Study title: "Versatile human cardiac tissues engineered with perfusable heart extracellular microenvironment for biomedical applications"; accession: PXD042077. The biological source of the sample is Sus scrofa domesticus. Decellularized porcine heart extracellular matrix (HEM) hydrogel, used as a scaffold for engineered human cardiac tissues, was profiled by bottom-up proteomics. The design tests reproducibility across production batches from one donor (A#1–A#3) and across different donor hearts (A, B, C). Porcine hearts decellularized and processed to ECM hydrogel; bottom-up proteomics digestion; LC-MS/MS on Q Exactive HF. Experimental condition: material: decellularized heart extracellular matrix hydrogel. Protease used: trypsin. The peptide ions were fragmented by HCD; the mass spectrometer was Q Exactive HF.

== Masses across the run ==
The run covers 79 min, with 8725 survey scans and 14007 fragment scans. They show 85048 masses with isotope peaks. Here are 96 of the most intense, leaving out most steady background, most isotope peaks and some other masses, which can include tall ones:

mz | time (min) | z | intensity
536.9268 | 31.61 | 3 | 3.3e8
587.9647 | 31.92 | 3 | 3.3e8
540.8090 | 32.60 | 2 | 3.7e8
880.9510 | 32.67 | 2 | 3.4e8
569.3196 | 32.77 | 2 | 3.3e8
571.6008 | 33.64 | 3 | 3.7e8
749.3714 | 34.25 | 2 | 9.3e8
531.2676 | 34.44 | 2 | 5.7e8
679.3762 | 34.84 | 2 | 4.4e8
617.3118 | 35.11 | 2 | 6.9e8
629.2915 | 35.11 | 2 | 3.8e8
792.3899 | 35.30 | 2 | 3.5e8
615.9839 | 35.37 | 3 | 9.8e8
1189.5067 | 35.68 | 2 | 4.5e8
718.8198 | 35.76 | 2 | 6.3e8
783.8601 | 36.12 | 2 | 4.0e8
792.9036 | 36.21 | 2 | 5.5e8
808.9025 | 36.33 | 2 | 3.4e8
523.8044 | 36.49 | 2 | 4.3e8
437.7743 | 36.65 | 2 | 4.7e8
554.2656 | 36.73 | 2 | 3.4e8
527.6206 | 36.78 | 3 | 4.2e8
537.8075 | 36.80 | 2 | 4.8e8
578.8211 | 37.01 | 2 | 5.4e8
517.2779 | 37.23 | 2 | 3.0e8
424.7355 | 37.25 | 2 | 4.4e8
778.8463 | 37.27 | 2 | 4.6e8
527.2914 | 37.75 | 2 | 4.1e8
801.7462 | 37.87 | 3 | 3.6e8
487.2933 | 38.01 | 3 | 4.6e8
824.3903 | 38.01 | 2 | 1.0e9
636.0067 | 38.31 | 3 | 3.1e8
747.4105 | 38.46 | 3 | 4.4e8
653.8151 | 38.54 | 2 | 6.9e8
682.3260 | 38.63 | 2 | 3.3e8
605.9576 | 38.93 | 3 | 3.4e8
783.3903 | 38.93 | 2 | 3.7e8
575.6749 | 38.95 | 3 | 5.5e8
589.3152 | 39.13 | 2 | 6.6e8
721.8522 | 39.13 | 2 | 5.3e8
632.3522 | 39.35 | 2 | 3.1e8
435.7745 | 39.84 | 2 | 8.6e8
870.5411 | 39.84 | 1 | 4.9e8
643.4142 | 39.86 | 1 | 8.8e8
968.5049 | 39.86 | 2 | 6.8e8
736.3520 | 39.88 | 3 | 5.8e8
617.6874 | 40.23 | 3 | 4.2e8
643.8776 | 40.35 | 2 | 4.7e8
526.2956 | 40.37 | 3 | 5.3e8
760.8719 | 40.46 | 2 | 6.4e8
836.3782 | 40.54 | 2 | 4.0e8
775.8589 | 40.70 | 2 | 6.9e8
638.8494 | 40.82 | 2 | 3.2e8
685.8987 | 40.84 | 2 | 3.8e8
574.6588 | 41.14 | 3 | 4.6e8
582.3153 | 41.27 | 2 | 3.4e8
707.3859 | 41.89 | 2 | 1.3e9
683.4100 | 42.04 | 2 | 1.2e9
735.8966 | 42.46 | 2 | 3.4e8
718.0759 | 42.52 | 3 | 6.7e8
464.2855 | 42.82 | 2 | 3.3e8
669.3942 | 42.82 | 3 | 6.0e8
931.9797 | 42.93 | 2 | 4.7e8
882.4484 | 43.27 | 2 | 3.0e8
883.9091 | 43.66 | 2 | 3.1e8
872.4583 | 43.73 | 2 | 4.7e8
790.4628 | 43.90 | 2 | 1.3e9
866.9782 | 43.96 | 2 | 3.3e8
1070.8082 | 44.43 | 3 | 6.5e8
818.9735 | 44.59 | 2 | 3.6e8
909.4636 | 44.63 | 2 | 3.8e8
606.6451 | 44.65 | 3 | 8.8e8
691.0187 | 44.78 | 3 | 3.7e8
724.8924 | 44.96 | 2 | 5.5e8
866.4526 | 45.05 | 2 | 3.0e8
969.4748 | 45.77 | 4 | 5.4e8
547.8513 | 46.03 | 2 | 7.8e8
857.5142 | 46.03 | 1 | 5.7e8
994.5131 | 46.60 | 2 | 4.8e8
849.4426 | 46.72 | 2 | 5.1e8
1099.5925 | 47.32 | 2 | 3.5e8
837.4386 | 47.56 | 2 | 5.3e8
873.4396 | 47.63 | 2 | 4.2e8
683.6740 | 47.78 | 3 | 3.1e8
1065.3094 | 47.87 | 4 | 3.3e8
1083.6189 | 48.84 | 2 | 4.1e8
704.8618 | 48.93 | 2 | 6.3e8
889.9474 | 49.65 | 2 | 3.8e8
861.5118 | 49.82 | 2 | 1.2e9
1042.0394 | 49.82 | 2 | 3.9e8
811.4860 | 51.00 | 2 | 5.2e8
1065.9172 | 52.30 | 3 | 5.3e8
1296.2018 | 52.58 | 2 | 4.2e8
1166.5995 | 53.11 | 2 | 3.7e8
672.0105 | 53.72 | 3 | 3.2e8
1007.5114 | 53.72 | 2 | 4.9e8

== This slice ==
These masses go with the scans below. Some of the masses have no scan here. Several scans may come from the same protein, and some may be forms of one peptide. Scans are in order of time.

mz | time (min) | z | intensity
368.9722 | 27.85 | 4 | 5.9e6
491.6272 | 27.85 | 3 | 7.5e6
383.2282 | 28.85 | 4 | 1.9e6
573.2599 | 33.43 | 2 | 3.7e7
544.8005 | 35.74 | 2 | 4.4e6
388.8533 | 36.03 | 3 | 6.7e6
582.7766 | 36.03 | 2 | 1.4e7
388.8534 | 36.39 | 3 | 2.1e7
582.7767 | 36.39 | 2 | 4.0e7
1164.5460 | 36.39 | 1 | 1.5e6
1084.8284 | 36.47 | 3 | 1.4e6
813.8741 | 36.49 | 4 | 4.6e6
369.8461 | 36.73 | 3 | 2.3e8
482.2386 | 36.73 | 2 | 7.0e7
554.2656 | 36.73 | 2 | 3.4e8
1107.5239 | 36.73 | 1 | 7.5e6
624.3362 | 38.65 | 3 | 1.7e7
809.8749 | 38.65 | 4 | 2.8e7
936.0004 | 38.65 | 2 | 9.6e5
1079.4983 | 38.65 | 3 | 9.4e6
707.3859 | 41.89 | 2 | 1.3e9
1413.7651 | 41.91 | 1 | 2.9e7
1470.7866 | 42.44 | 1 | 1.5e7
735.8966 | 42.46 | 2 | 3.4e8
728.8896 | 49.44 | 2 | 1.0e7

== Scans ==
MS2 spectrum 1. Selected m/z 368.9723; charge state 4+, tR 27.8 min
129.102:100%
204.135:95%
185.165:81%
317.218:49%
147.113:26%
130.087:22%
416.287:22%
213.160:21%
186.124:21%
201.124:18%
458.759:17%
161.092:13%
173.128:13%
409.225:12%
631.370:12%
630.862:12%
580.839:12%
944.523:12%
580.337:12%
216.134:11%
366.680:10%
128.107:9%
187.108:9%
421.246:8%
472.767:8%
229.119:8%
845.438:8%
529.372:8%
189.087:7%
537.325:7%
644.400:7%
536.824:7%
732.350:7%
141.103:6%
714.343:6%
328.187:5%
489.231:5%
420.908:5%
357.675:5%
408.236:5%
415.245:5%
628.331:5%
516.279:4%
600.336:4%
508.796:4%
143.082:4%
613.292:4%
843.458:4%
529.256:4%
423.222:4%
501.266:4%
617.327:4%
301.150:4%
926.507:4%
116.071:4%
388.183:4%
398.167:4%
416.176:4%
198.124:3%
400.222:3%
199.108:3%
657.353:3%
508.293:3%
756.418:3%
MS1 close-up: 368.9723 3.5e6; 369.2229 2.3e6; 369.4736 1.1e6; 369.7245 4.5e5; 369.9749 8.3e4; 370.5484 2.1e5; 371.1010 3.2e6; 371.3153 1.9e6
ID: LVTSKGDKDIVIGK - 0.99
Protein: Fibrinogen alpha chain (A0A8D1JIP8)
Marked peaks: y_1-H2O 129.102; y_1-NH3 130.087; y_1 147.113; int(TS-CO) 161.092; int(VT-CO) 173.128; a_2 185.165; y_2-H2O 186.124; y_2-NH3 187.108; int(TS) 189.087; int(SK-H2O) 198.124; int(VT) 201.124; y_2 204.135; b_2 213.160; int(SK) 216.134; int(DI) 229.119; int(KGD) 301.150; y_3 317.218; int(DIV) 328.187; int(SKGD) 388.183; b_8(2+) 415.245; int(GDKD) 416.176; y_4 416.287; y_12(3+) 420.908; y_12(3+) isotope 421.246; y_5 529.372; y_10(2+) 536.824; y_10(2+) isotope 537.325; y_11(2+) 580.337; y_11(2+) isotope 580.839; y_12(2+) 630.862; y_6 644.400; b_9-H2O 926.507

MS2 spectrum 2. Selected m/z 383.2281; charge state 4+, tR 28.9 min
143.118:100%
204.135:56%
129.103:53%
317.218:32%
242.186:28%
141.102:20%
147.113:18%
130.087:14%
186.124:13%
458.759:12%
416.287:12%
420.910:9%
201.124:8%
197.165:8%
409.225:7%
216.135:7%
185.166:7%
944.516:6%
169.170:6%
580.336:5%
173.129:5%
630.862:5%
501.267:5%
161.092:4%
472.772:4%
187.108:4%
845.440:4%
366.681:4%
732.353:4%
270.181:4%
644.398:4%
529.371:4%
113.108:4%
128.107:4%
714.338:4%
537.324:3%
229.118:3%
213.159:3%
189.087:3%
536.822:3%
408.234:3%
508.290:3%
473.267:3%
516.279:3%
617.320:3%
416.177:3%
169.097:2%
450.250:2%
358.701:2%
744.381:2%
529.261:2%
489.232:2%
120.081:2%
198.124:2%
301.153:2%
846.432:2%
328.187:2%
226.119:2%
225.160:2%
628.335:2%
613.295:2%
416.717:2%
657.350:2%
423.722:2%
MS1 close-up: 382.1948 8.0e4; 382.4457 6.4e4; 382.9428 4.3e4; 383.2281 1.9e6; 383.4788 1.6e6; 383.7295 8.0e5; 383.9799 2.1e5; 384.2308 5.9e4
Compared with scan 1, this peptide measures about 57.02 Da heavier. Shared peaks include scan 1's y_3, y_4, y_5, y_6, y_10(2+), y_11(2+), y_12(2+) and y_12(3+). Moved by the same mass: scan 1's b_2 to 270.181.
ID: (cam)-LVTSKGDKDIVIGK - 0.70
Protein: Fibrinogen alpha chain (A0A8D1JIP8), if the peptide is right
Marked peaks: y_1-H2O 129.103; y_1-NH3 130.087; a_1 143.118; y_1 147.113; int(TS-CO) 161.092; int(VT-CO) 173.129; int(IV-CO) 185.166; y_2-H2O 186.124; y_2-NH3 187.108; int(TS) 189.087; int(SK-H2O) 198.124; int(VT) 201.124; y_2 204.135; int(IV) 213.159; int(SK) 216.135; int(DI) 229.118; a_2 242.186; b_2 270.181; int(KGD) 301.153; y_3 317.218; int(DIV) 328.187; int(GDKD) 416.177; y_4 416.287; y_12(3+) 420.910; y_9(2+) 472.772; b_9(2+) 501.267; y_5 529.371; y_10(2+) 536.822; y_10(2+) isotope 537.324; y_11(2+) 580.336; y_12(2+) 630.862; y_6 644.398

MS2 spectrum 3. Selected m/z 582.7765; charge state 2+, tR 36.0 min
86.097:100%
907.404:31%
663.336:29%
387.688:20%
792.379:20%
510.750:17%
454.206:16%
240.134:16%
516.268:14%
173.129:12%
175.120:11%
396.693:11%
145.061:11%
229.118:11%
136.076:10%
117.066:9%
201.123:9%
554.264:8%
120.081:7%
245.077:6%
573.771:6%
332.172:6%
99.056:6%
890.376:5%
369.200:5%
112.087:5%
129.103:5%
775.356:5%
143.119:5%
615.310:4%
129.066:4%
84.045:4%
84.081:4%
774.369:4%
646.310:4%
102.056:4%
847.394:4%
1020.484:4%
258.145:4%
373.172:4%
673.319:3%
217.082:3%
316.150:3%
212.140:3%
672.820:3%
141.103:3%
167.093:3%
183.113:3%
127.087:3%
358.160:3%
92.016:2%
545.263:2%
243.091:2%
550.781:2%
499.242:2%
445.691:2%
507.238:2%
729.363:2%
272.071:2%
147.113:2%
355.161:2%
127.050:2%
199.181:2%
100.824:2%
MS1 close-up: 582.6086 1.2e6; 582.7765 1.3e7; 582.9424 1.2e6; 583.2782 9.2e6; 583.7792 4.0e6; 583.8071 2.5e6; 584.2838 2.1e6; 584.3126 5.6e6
ID: GSLDEFFH(cam)R - 0.90
Protein: Fibrinogen alpha chain (A0A8D1JIP8)
Marked peaks: imm. E-H2O 84.045; imm. L/I 86.097; imm. E 102.056; imm. R-NH3 112.087; a_2 117.066; imm. F 120.081; b_2-H2O 127.050; b_2 145.061; int(SL-CO) 173.129; y_1 175.120; int(SL-H2O) 183.113; int(SL) 201.123; int(DE-CO) 217.082; int(LD) 229.118; b_3-H2O 240.134; int(DE) 245.077; b_3 258.145; int(SLD) 316.150; y_4(2+) 332.172; b_4-H2O 355.161; int(LDE) 358.160; y_2 369.200; b_4 373.172; y_5-H2O(2+) 387.688; y_5(2+) 396.693; y_6-NH3(2+) 445.691; y_6(2+) 454.206; y_3-NH3 499.242; y_7(2+) 510.750; y_3 516.268; y_8-H2O(2+) 545.263; y_8(2+) 554.264; parent-H2O(2+) 573.771; y_4-NH3 646.310; y_4 663.336; y_5-H2O 774.369; y_5-NH3 775.356; y_5 792.379; y_6-NH3 890.376; y_6 907.404; y_7 1020.484

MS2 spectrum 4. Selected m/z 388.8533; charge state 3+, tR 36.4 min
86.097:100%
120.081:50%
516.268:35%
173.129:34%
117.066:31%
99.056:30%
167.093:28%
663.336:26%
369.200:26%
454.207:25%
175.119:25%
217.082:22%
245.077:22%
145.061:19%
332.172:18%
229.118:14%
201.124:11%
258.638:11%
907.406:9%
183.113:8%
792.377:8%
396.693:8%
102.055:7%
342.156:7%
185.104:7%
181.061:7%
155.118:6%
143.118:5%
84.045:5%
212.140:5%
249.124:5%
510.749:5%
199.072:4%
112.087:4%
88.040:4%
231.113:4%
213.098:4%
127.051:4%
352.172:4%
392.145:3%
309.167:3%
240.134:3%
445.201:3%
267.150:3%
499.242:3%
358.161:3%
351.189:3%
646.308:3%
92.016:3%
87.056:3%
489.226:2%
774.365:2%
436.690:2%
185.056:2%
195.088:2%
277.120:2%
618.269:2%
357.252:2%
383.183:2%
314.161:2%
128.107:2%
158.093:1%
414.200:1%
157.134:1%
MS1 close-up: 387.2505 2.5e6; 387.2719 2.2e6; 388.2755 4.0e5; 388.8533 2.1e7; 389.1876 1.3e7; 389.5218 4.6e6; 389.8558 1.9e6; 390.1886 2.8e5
Same neutral mass as scan 3, in a different charge state and at about the same time. The peaks in common include scan 3's y_3, y_4, y_4(2+), y_5, y_5(2+), y_6, y_6(2+) and y_7(2+).
ID: GSLDEFFH(cam)R - 0.90
Protein: Fibrinogen alpha chain (A0A8D1JIP8)
Marked peaks: imm. E-H2O 84.045; imm. L/I 86.097; imm. D 88.040; imm. E 102.055; imm. R-NH3 112.087; a_2 117.066; imm. F 120.081; b_2-H2O 127.051; b_2 145.061; y_1-NH3 158.093; int(SL-CO) 173.129; y_1 175.119; int(SL-H2O) 183.113; y_2(2+) 185.104; int(SL) 201.124; int(DE-CO) 217.082; int(LD) 229.118; b_3-H2O 240.134; int(DE) 245.077; int(EF-CO) 249.124; y_3(2+) 258.638; int(EF) 277.120; int(FH(cam)-CO) 314.161; y_4(2+) 332.172; int(FH(cam)) 342.156; y_2-H2O 351.189; y_2-NH3 352.172; int(LDE) 358.161; y_2 369.200; int(DEF) 392.145; y_5(2+) 396.693; y_6-H2O(2+) 445.201; y_6(2+) 454.207; int(FFH(cam)) 489.226; y_3-NH3 499.242; y_7(2+) 510.749; y_3 516.268; int(EFFH(cam)) 618.269; y_4-NH3 646.308; y_4 663.336; y_5-H2O 774.365; y_5 792.377; y_6 907.406

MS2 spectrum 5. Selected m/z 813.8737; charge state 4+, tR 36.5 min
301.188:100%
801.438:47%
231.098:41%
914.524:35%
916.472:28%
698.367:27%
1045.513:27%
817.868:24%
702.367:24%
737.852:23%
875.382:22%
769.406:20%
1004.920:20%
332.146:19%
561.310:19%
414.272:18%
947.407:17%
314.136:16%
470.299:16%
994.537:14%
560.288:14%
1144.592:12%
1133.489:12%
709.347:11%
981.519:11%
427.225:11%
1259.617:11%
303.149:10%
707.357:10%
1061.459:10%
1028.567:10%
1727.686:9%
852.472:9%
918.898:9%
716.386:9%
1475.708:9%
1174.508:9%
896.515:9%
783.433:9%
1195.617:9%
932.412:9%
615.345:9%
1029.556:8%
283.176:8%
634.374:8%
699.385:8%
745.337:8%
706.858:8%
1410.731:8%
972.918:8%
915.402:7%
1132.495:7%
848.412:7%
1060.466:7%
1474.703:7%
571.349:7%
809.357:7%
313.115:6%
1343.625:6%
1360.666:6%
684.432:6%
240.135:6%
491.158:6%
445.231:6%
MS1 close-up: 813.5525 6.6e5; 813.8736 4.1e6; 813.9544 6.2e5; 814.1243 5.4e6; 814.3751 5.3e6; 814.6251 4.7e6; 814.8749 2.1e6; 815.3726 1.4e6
ID: TETIKEVINSEDGSDC(cam)GGTDVEFAHM(ox)LPGK - 0.99
Protein: Fibrinogen alpha chain (A0A8D1JIP8)
Marked peaks: b_2 231.098; y_3-H2O 283.176; y_3 301.188; b_3-H2O 314.136; b_3 332.146; y_4 414.272; b_4-H2O 427.225; b_4 445.231; int(IKEV) 470.299; y_5 561.310; y_6 698.367; b_6 702.367; y_13(2+) 709.347; y_14(2+) 737.852; y_7 769.406; b_7-H2O 783.433; b_7 801.438; y_15(2+) 817.868; y_8-CH4SO 852.472; y_16(2+) 875.382; b_8-H2O 896.515; b_8 914.524; y_8 916.472; y_17(2+) 918.898; y_18(2+) 947.407; y_9-CH4SO 981.519; y_19(2+) 1004.920; b_9 1028.567; y_9 1045.513; y_10 1144.592; y_11-CH4SO 1195.617; y_11 1259.617; y_12-NH3 1343.625; y_12 1360.666; y_14 1474.703; y_14 isotope 1475.708

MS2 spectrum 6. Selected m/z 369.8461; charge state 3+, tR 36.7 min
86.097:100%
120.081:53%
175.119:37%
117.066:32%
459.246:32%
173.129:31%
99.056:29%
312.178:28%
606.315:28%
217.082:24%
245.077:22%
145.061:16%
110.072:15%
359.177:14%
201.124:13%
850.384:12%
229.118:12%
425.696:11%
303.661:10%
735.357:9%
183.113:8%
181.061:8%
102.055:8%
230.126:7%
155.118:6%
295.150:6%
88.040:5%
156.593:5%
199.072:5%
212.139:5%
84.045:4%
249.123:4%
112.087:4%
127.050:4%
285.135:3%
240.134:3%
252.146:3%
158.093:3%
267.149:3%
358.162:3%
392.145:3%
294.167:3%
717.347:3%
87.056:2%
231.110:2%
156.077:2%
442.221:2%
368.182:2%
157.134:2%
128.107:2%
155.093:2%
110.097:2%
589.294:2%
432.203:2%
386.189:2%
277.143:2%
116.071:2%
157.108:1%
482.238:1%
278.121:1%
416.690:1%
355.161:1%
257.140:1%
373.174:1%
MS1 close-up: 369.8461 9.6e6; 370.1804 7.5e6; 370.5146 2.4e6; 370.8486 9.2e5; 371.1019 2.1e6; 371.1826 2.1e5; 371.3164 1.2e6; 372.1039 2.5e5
Against scan 4, the neutral mass is about 57.02 Da lighter. Shared peaks include that scan's b_2 and y_1. Shifted by that mass, divided by the ion's charge: that scan's y_2 to 312.178, y_2(2+) to 156.593, y_3 to 459.246, y_3(2+) to 230.126, y_4 to 606.315.
ID: GSLDEFFHR - 0.99
Protein: Fibrinogen alpha chain (A0A8D1JIP8)
Marked peaks: imm. E-H2O 84.045; imm. L/I 86.097; imm. D 88.040; imm. E 102.055; imm. H 110.072; imm. R-NH3 112.087; a_2 117.066; imm. F 120.081; b_2-H2O 127.050; b_2 145.061; y_2(2+) 156.593; y_1-H2O 157.108; y_1-NH3 158.093; int(SL-CO) 173.129; y_1 175.119; int(SL-H2O) 183.113; int(SL) 201.124; int(DE-CO) 217.082; int(LD) 229.118; y_3(2+) 230.126; b_3-H2O 240.134; int(DE) 245.077; int(FH-CO) 257.140; int(FH) 285.135; y_2-H2O 294.167; y_2-NH3 295.150; y_4(2+) 303.661; y_2 312.178; b_4-H2O 355.161; int(LDE) 358.162; y_5-H2O(2+) 359.177; y_5(2+) 368.182; b_4 373.174; int(DEF) 392.145; y_6-H2O(2+) 416.690; y_6(2+) 425.696; int(FFH) 432.203; y_3-NH3 442.221; y_3 459.246; y_7(2+) 482.238; y_4-NH3 589.294; y_4 606.315; y_5-H2O 717.347; y_5 735.357; y_6 850.384

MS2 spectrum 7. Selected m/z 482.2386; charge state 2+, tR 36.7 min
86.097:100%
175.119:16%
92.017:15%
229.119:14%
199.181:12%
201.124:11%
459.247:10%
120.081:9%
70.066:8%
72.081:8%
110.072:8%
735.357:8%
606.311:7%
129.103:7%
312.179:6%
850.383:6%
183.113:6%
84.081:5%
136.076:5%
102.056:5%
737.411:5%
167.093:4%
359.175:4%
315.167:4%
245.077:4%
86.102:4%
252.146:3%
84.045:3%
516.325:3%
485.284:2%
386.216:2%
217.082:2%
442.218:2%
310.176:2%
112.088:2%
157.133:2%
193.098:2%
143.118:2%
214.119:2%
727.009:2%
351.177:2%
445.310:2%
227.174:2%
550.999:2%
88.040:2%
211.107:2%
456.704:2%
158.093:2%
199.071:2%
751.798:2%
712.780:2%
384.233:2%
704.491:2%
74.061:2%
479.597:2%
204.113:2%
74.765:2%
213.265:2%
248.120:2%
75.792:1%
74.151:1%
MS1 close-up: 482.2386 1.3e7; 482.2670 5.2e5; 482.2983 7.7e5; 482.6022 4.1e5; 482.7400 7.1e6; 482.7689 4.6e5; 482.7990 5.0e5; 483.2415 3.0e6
Compared with scan 6, the neutral mass is about 144.05 Da lighter. The two peak together, so the shorter may have broken off the longer in the ion source. The peaks in common include scan 6's y_1, y_2, y_3, y_4, y_5 and y_6. Shifted by that mass: scan 6's b_4 to 229.119 (b_2 here).
ID: LDEFFHR - 0.99
Protein: Fibrinogen alpha chain (A0A8D1JIP8)
Marked peaks: imm. E-H2O 84.045; imm. L/I 86.097; imm. D 88.040; imm. E 102.056; imm. H 110.072; imm. R-NH3 112.088; imm. F 120.081; y_1-NH3 158.093; y_1 175.119; a_2 201.124; b_2-H2O 211.107; int(DE-CO) 217.082; b_2 229.119; int(DE) 245.077; y_2 312.179; y_5-H2O(2+) 359.175; y_3-NH3 442.218; y_3 459.247; y_4 606.311; y_5 735.357; y_6 850.383

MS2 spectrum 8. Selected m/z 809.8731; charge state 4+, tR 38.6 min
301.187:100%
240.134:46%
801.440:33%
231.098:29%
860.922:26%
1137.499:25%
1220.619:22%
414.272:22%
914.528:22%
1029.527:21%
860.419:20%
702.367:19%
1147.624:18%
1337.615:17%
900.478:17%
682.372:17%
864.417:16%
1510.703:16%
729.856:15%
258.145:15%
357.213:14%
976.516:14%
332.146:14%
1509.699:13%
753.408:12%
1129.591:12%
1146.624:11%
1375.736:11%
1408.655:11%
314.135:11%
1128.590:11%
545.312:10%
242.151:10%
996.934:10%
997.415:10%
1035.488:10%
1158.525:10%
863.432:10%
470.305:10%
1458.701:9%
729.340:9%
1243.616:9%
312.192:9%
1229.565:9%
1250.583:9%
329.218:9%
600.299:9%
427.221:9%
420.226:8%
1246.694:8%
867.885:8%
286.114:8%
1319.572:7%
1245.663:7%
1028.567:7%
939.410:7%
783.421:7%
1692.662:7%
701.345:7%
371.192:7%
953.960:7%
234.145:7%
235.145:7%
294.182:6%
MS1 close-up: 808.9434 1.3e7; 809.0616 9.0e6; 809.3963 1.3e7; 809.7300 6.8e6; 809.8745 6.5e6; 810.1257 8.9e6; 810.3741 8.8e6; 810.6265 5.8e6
Relative to scan 5, the neutral mass is about 16.00 Da lighter. The peaks in common include that scan's b_2, b_3, b_6, b_7, b_8, b_9, y_3 and y_4. Moved by the same mass: scan 5's y_5 to 545.312, y_6 to 682.372, y_7 to 753.408, y_8 to 900.478, y_9 to 1029.527.
ID: TETIKEVINSEDGSDC(cam)GGTDVEFAHMLPGK - 0.99
Protein: Fibrinogen alpha chain (A0A8D1JIP8)
Marked peaks: b_2 231.098; int(KE-H2O) 240.134; int(KE) 258.145; y_3 301.187; b_3-H2O 314.135; b_3 332.146; int(KEV) 357.213; y_4 414.272; b_4-H2O 427.221; y_5 545.312; y_6 682.372; y_13(2+) 701.345; b_6 702.367; y_14(2+) 729.856; y_7 753.408; b_7-H2O 783.421; b_7 801.440; y_8 900.478; b_8 914.528; y_18(2+) 939.410; y_19(2+) 996.934; b_9 1028.567; y_9 1029.527; y_10 1128.590; y_10 isotope 1129.591; y_11 1243.616; y_14 1458.701

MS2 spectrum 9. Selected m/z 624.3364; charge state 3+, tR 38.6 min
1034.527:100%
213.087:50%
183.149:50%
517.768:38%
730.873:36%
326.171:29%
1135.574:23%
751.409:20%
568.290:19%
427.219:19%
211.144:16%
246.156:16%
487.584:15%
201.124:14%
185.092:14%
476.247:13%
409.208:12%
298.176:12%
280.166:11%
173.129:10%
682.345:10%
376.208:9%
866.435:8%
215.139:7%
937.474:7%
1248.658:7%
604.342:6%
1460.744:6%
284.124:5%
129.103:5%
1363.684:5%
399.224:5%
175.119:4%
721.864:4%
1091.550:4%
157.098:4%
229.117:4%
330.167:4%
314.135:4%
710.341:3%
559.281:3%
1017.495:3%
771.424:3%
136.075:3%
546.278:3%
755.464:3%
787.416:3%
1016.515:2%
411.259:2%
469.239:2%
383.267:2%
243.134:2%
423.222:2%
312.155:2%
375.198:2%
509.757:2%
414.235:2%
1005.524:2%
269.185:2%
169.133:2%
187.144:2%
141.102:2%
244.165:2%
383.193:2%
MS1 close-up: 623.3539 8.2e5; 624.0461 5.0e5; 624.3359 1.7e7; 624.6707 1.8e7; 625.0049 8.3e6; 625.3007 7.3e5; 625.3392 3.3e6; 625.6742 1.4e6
ID: ISPLPDITPADFKTQ(deam)AR - 0.99
Protein: Fibrinogen alpha chain (A0A8D1JIP8)
Marked peaks: int(SP-CO) 157.098; a_2 173.129; y_1 175.119; int(PL-CO) 183.149; int(SP) 185.092; int(IT-CO) 187.144; b_2 201.124; int(PL) 211.144; int(PD) 213.087; int(IT) 215.139; int(DI) 229.117; y_2 246.156; b_3-H2O 280.166; int(PAD) 284.124; b_3 298.176; int(DIT-H2O) 312.155; int(LPD) 326.171; int(DIT) 330.167; y_3 375.198; y_6(2+) 376.208; a_4 383.267; b_4 411.259; int(PLPD) 423.222; int(PDIT) 427.219; y_8(2+) 469.239; y_4 476.247; y_9(2+) 517.768; y_10-H2O(2+) 559.281; y_10(2+) 568.290; y_5 604.342; y_12(2+) 682.345; y_13-H2O(2+) 721.864; y_13(2+) 730.873; y_6 751.409; y_14(2+) 787.416; y_7 866.435; y_8 937.474; y_9-H2O 1016.515; y_9-NH3 1017.495; y_9 1034.527; y_10 1135.574; y_11 1248.658; y_12 1363.684; y_13 1460.744

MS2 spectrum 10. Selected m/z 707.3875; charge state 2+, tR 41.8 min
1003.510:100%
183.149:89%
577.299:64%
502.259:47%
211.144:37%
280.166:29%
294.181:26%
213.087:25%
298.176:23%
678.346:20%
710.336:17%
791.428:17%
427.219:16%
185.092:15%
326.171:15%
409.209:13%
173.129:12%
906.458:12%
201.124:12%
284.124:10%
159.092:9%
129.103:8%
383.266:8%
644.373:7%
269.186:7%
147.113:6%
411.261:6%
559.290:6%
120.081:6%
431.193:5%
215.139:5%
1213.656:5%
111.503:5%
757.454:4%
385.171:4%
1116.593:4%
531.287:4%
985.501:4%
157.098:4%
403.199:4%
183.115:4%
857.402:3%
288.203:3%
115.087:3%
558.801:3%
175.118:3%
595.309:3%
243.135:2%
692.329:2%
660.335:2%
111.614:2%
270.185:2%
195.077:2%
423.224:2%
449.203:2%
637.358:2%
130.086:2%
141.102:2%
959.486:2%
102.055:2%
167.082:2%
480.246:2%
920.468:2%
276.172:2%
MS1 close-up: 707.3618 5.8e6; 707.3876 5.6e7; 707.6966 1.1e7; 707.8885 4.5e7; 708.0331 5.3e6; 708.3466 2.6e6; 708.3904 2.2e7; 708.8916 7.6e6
Compared with scan 9, this peptide measures about 457.23 Da lighter. Recurring here: that scan's b_2, b_3 and b_4. Shifted by that mass: scan 9's y_5 to 147.113 (y_1 here), y_6 to 294.181 (y_2 here), y_7 to 409.209 (y_3 here), y_8 to 480.246 (y_4 here), y_9 to 577.299 (y_5 here).
ID: ISPLPDITPADFK - 0.99
Protein: Fibrinogen alpha chain (A0A8D1JIP8)
Marked peaks: imm. F 120.081; y_1-H2O 129.103; y_1-NH3 130.086; y_1 147.113; int(SP-CO) 157.098; int(SP-H2O) 167.082; a_2 173.129; b_2-H2O 183.115; int(PL-CO) 183.149; int(SP) 185.092; b_2 201.124; int(PL) 211.144; int(PD) 213.087; int(IT) 215.139; a_3 270.185; y_2-H2O 276.172; b_3-H2O 280.166; int(PAD) 284.124; y_2 294.181; b_3 298.176; int(LPD) 326.171; a_4 383.266; int(TPAD) 385.171; y_3 409.209; b_4 411.261; int(PLPD) 423.224; int(PDIT) 427.219; int(PADF) 431.193; y_4 480.246; y_9(2+) 502.259; y_10(2+) 558.801; y_5-H2O 559.290; y_5 577.299; int(PDITPA) 595.309; int(PLPDIT) 637.358; y_6-H2O 660.335; y_6 678.346; y_7 791.428; y_8 906.458; y_9-H2O 985.501; y_9 1003.510; y_10 1116.593; y_11 1213.656

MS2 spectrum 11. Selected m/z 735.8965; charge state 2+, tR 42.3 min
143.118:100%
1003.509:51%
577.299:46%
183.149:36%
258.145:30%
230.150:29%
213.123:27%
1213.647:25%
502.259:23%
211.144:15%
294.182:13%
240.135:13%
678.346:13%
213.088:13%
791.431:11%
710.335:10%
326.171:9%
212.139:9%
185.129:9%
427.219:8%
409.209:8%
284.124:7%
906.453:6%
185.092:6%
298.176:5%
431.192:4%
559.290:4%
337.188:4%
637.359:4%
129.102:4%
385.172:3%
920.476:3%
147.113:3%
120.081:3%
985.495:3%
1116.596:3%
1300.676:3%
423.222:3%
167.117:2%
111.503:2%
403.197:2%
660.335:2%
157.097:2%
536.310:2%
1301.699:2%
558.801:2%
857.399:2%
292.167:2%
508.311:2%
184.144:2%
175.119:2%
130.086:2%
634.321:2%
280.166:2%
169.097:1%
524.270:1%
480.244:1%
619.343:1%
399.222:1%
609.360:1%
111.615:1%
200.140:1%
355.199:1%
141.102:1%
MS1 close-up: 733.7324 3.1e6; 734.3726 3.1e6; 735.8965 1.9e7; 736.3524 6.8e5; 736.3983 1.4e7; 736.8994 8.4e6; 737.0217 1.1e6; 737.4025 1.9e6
Compared with scan 10, the neutral mass is about 57.02 Da heavier. Recurring here: scan 10's y_6, y_7, y_8, y_9, y_9(2+), y_10, y_10(2+) and y_11. Moved by the same mass: that scan's b_2 to 258.145, b_3 to 355.199.
ID: (cam)-ISPLPDITPADFK - 0.90
Protein: Fibrinogen alpha chain (A0A8D1JIP8)
Marked peaks: imm. F 120.081; y_1-H2O 129.102; y_1-NH3 130.086; int(PA-CO) 141.102; a_1 143.118; y_1 147.113; int(SP-CO) 157.097; int(PA) 169.097; int(PL-CO) 183.149; int(SP) 185.092; int(PL) 211.144; int(PD) 213.088; a_2 230.150; b_2-H2O 240.135; b_2 258.145; int(SPL-H2O) 280.166; int(PAD) 284.124; y_2 294.182; int(SPL) 298.176; int(LPD) 326.171; b_3-H2O 337.188; b_3 355.199; int(TPAD) 385.172; y_3 409.209; int(PLPD) 423.222; int(PDIT) 427.219; int(PADF) 431.192; y_4 480.244; y_9(2+) 502.259; int(PDITP) 524.270; int(PLPDI) 536.310; y_10(2+) 558.801; y_5-H2O 559.290; y_5 577.299; int(PLPDIT) 637.359; y_6-H2O 660.335; y_6 678.346; y_7 791.431; y_8 906.453; y_9-H2O 985.495; y_9 1003.509; y_10 1116.596; y_11 1213.647; y_12 1300.676

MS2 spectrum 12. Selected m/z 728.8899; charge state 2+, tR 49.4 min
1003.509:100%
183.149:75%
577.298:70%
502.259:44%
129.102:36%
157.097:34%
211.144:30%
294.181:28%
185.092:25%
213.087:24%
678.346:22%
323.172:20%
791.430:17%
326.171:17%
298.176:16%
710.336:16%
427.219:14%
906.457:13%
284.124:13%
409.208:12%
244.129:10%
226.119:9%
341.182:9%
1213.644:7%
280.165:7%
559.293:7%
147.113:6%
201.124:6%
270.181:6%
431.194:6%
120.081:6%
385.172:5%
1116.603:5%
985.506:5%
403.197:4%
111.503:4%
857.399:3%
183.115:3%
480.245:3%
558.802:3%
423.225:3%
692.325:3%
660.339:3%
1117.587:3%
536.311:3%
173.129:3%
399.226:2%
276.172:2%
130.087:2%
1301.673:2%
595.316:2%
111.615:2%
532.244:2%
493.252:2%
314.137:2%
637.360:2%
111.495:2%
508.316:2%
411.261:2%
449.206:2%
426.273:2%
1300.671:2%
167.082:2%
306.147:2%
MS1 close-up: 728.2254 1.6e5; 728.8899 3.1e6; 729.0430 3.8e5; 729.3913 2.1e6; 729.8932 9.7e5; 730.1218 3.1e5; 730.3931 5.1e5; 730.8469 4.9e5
Relative to scan 11, the neutral mass is about 14.01 Da lighter. The peaks in common include that scan's y_7, y_8, y_9, y_9(2+), y_10, y_10(2+), y_11 and y_12. Shifted by that mass: that scan's b_2 to 244.129, b_3 to 341.182.
ID: (carb)-ISPLPDITPADFK - 0.90
Protein: Fibrinogen alpha chain (A0A8D1JIP8)
Marked peaks: imm. F 120.081; a_1 129.102; y_1-NH3 130.087; y_1 147.113; b_1 157.097; int(SP-H2O) 167.082; int(PL-CO) 183.149; int(SP) 185.092; int(PL) 211.144; int(PD) 213.087; b_2-H2O 226.119; b_2 244.129; y_2-H2O 276.172; int(SPL-H2O) 280.165; int(PAD) 284.124; y_2 294.181; int(SPL) 298.176; b_3-H2O 323.172; int(LPD) 326.171; b_3 341.182; int(TPAD) 385.172; y_3 409.208; int(PLPD) 423.225; int(PDIT) 427.219; int(PADF) 431.194; y_4 480.245; y_9-H2O(2+) 493.252; y_9(2+) 502.259; int(PLPDI) 536.311; y_10(2+) 558.802; y_5-H2O 559.293; y_5 577.298; int(PLPDIT) 637.360; y_6-H2O 660.339; y_6 678.346; y_7 791.430; y_8 906.457; y_9-H2O 985.506; y_9 1003.509; y_10 1116.603; y_11 1213.644; y_12 1300.671; y_12 isotope 1301.673

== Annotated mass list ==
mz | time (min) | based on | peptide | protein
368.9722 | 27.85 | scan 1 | LVTSKGDKDIVIGK | Fibrinogen alpha chain (A0A8D1JIP8)
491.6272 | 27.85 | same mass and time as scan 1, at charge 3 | LVTSKGDKDIVIGK | Fibrinogen alpha chain (A0A8D1JIP8)
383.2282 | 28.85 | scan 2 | (cam)-LVTSKGDKDIVIGK (uncertain) | Fibrinogen alpha chain (A0A8D1JIP8), if the peptide is right
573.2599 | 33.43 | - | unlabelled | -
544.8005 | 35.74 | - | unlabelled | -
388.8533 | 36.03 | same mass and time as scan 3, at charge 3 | GSLDEFFH(cam)R | Fibrinogen alpha chain (A0A8D1JIP8)
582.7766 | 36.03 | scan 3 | GSLDEFFH(cam)R | Fibrinogen alpha chain (A0A8D1JIP8)
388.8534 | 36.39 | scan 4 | GSLDEFFH(cam)R | Fibrinogen alpha chain (A0A8D1JIP8)
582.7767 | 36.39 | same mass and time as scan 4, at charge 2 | GSLDEFFH(cam)R | Fibrinogen alpha chain (A0A8D1JIP8)
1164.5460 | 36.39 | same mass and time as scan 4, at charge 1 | GSLDEFFH(cam)R | Fibrinogen alpha chain (A0A8D1JIP8)
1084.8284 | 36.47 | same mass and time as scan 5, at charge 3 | TETIKEVINSEDGSDC(cam)GGTDVEFAHM(ox)LPGK | Fibrinogen alpha chain (A0A8D1JIP8)
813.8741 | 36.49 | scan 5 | TETIKEVINSEDGSDC(cam)GGTDVEFAHM(ox)LPGK | Fibrinogen alpha chain (A0A8D1JIP8)
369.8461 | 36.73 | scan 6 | GSLDEFFHR | Fibrinogen alpha chain (A0A8D1JIP8)
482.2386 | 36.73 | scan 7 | LDEFFHR | Fibrinogen alpha chain (A0A8D1JIP8)
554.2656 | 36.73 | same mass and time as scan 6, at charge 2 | GSLDEFFHR | Fibrinogen alpha chain (A0A8D1JIP8)
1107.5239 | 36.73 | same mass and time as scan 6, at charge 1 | GSLDEFFHR | Fibrinogen alpha chain (A0A8D1JIP8)
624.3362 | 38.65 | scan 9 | ISPLPDITPADFKTQ(deam)AR | Fibrinogen alpha chain (A0A8D1JIP8)
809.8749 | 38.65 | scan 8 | TETIKEVINSEDGSDC(cam)GGTDVEFAHMLPGK | Fibrinogen alpha chain (A0A8D1JIP8)
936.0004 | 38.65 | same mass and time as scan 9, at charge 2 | ISPLPDITPADFKTQ(deam)AR | Fibrinogen alpha chain (A0A8D1JIP8)
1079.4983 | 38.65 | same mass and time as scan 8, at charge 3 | TETIKEVINSEDGSDC(cam)GGTDVEFAHMLPGK | Fibrinogen alpha chain (A0A8D1JIP8)
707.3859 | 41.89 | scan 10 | ISPLPDITPADFK | Fibrinogen alpha chain (A0A8D1JIP8)
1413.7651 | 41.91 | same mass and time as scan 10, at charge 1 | ISPLPDITPADFK | Fibrinogen alpha chain (A0A8D1JIP8)
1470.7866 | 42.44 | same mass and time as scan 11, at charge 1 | (cam)-ISPLPDITPADFK | Fibrinogen alpha chain (A0A8D1JIP8)
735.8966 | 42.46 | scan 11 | (cam)-ISPLPDITPADFK | Fibrinogen alpha chain (A0A8D1JIP8)
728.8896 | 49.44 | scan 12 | (carb)-ISPLPDITPADFK | Fibrinogen alpha chain (A0A8D1JIP8)

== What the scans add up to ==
- Scans 1, 3, 4, 5, 6, 7, 8, 9, 10, 11 and 12: 6 peptides of Fibrinogen alpha chain (A0A8D1JIP8). These scans cover residues 227-243, 498-511 and 541-579 of its 923 residues. Scan 2 may belong here too.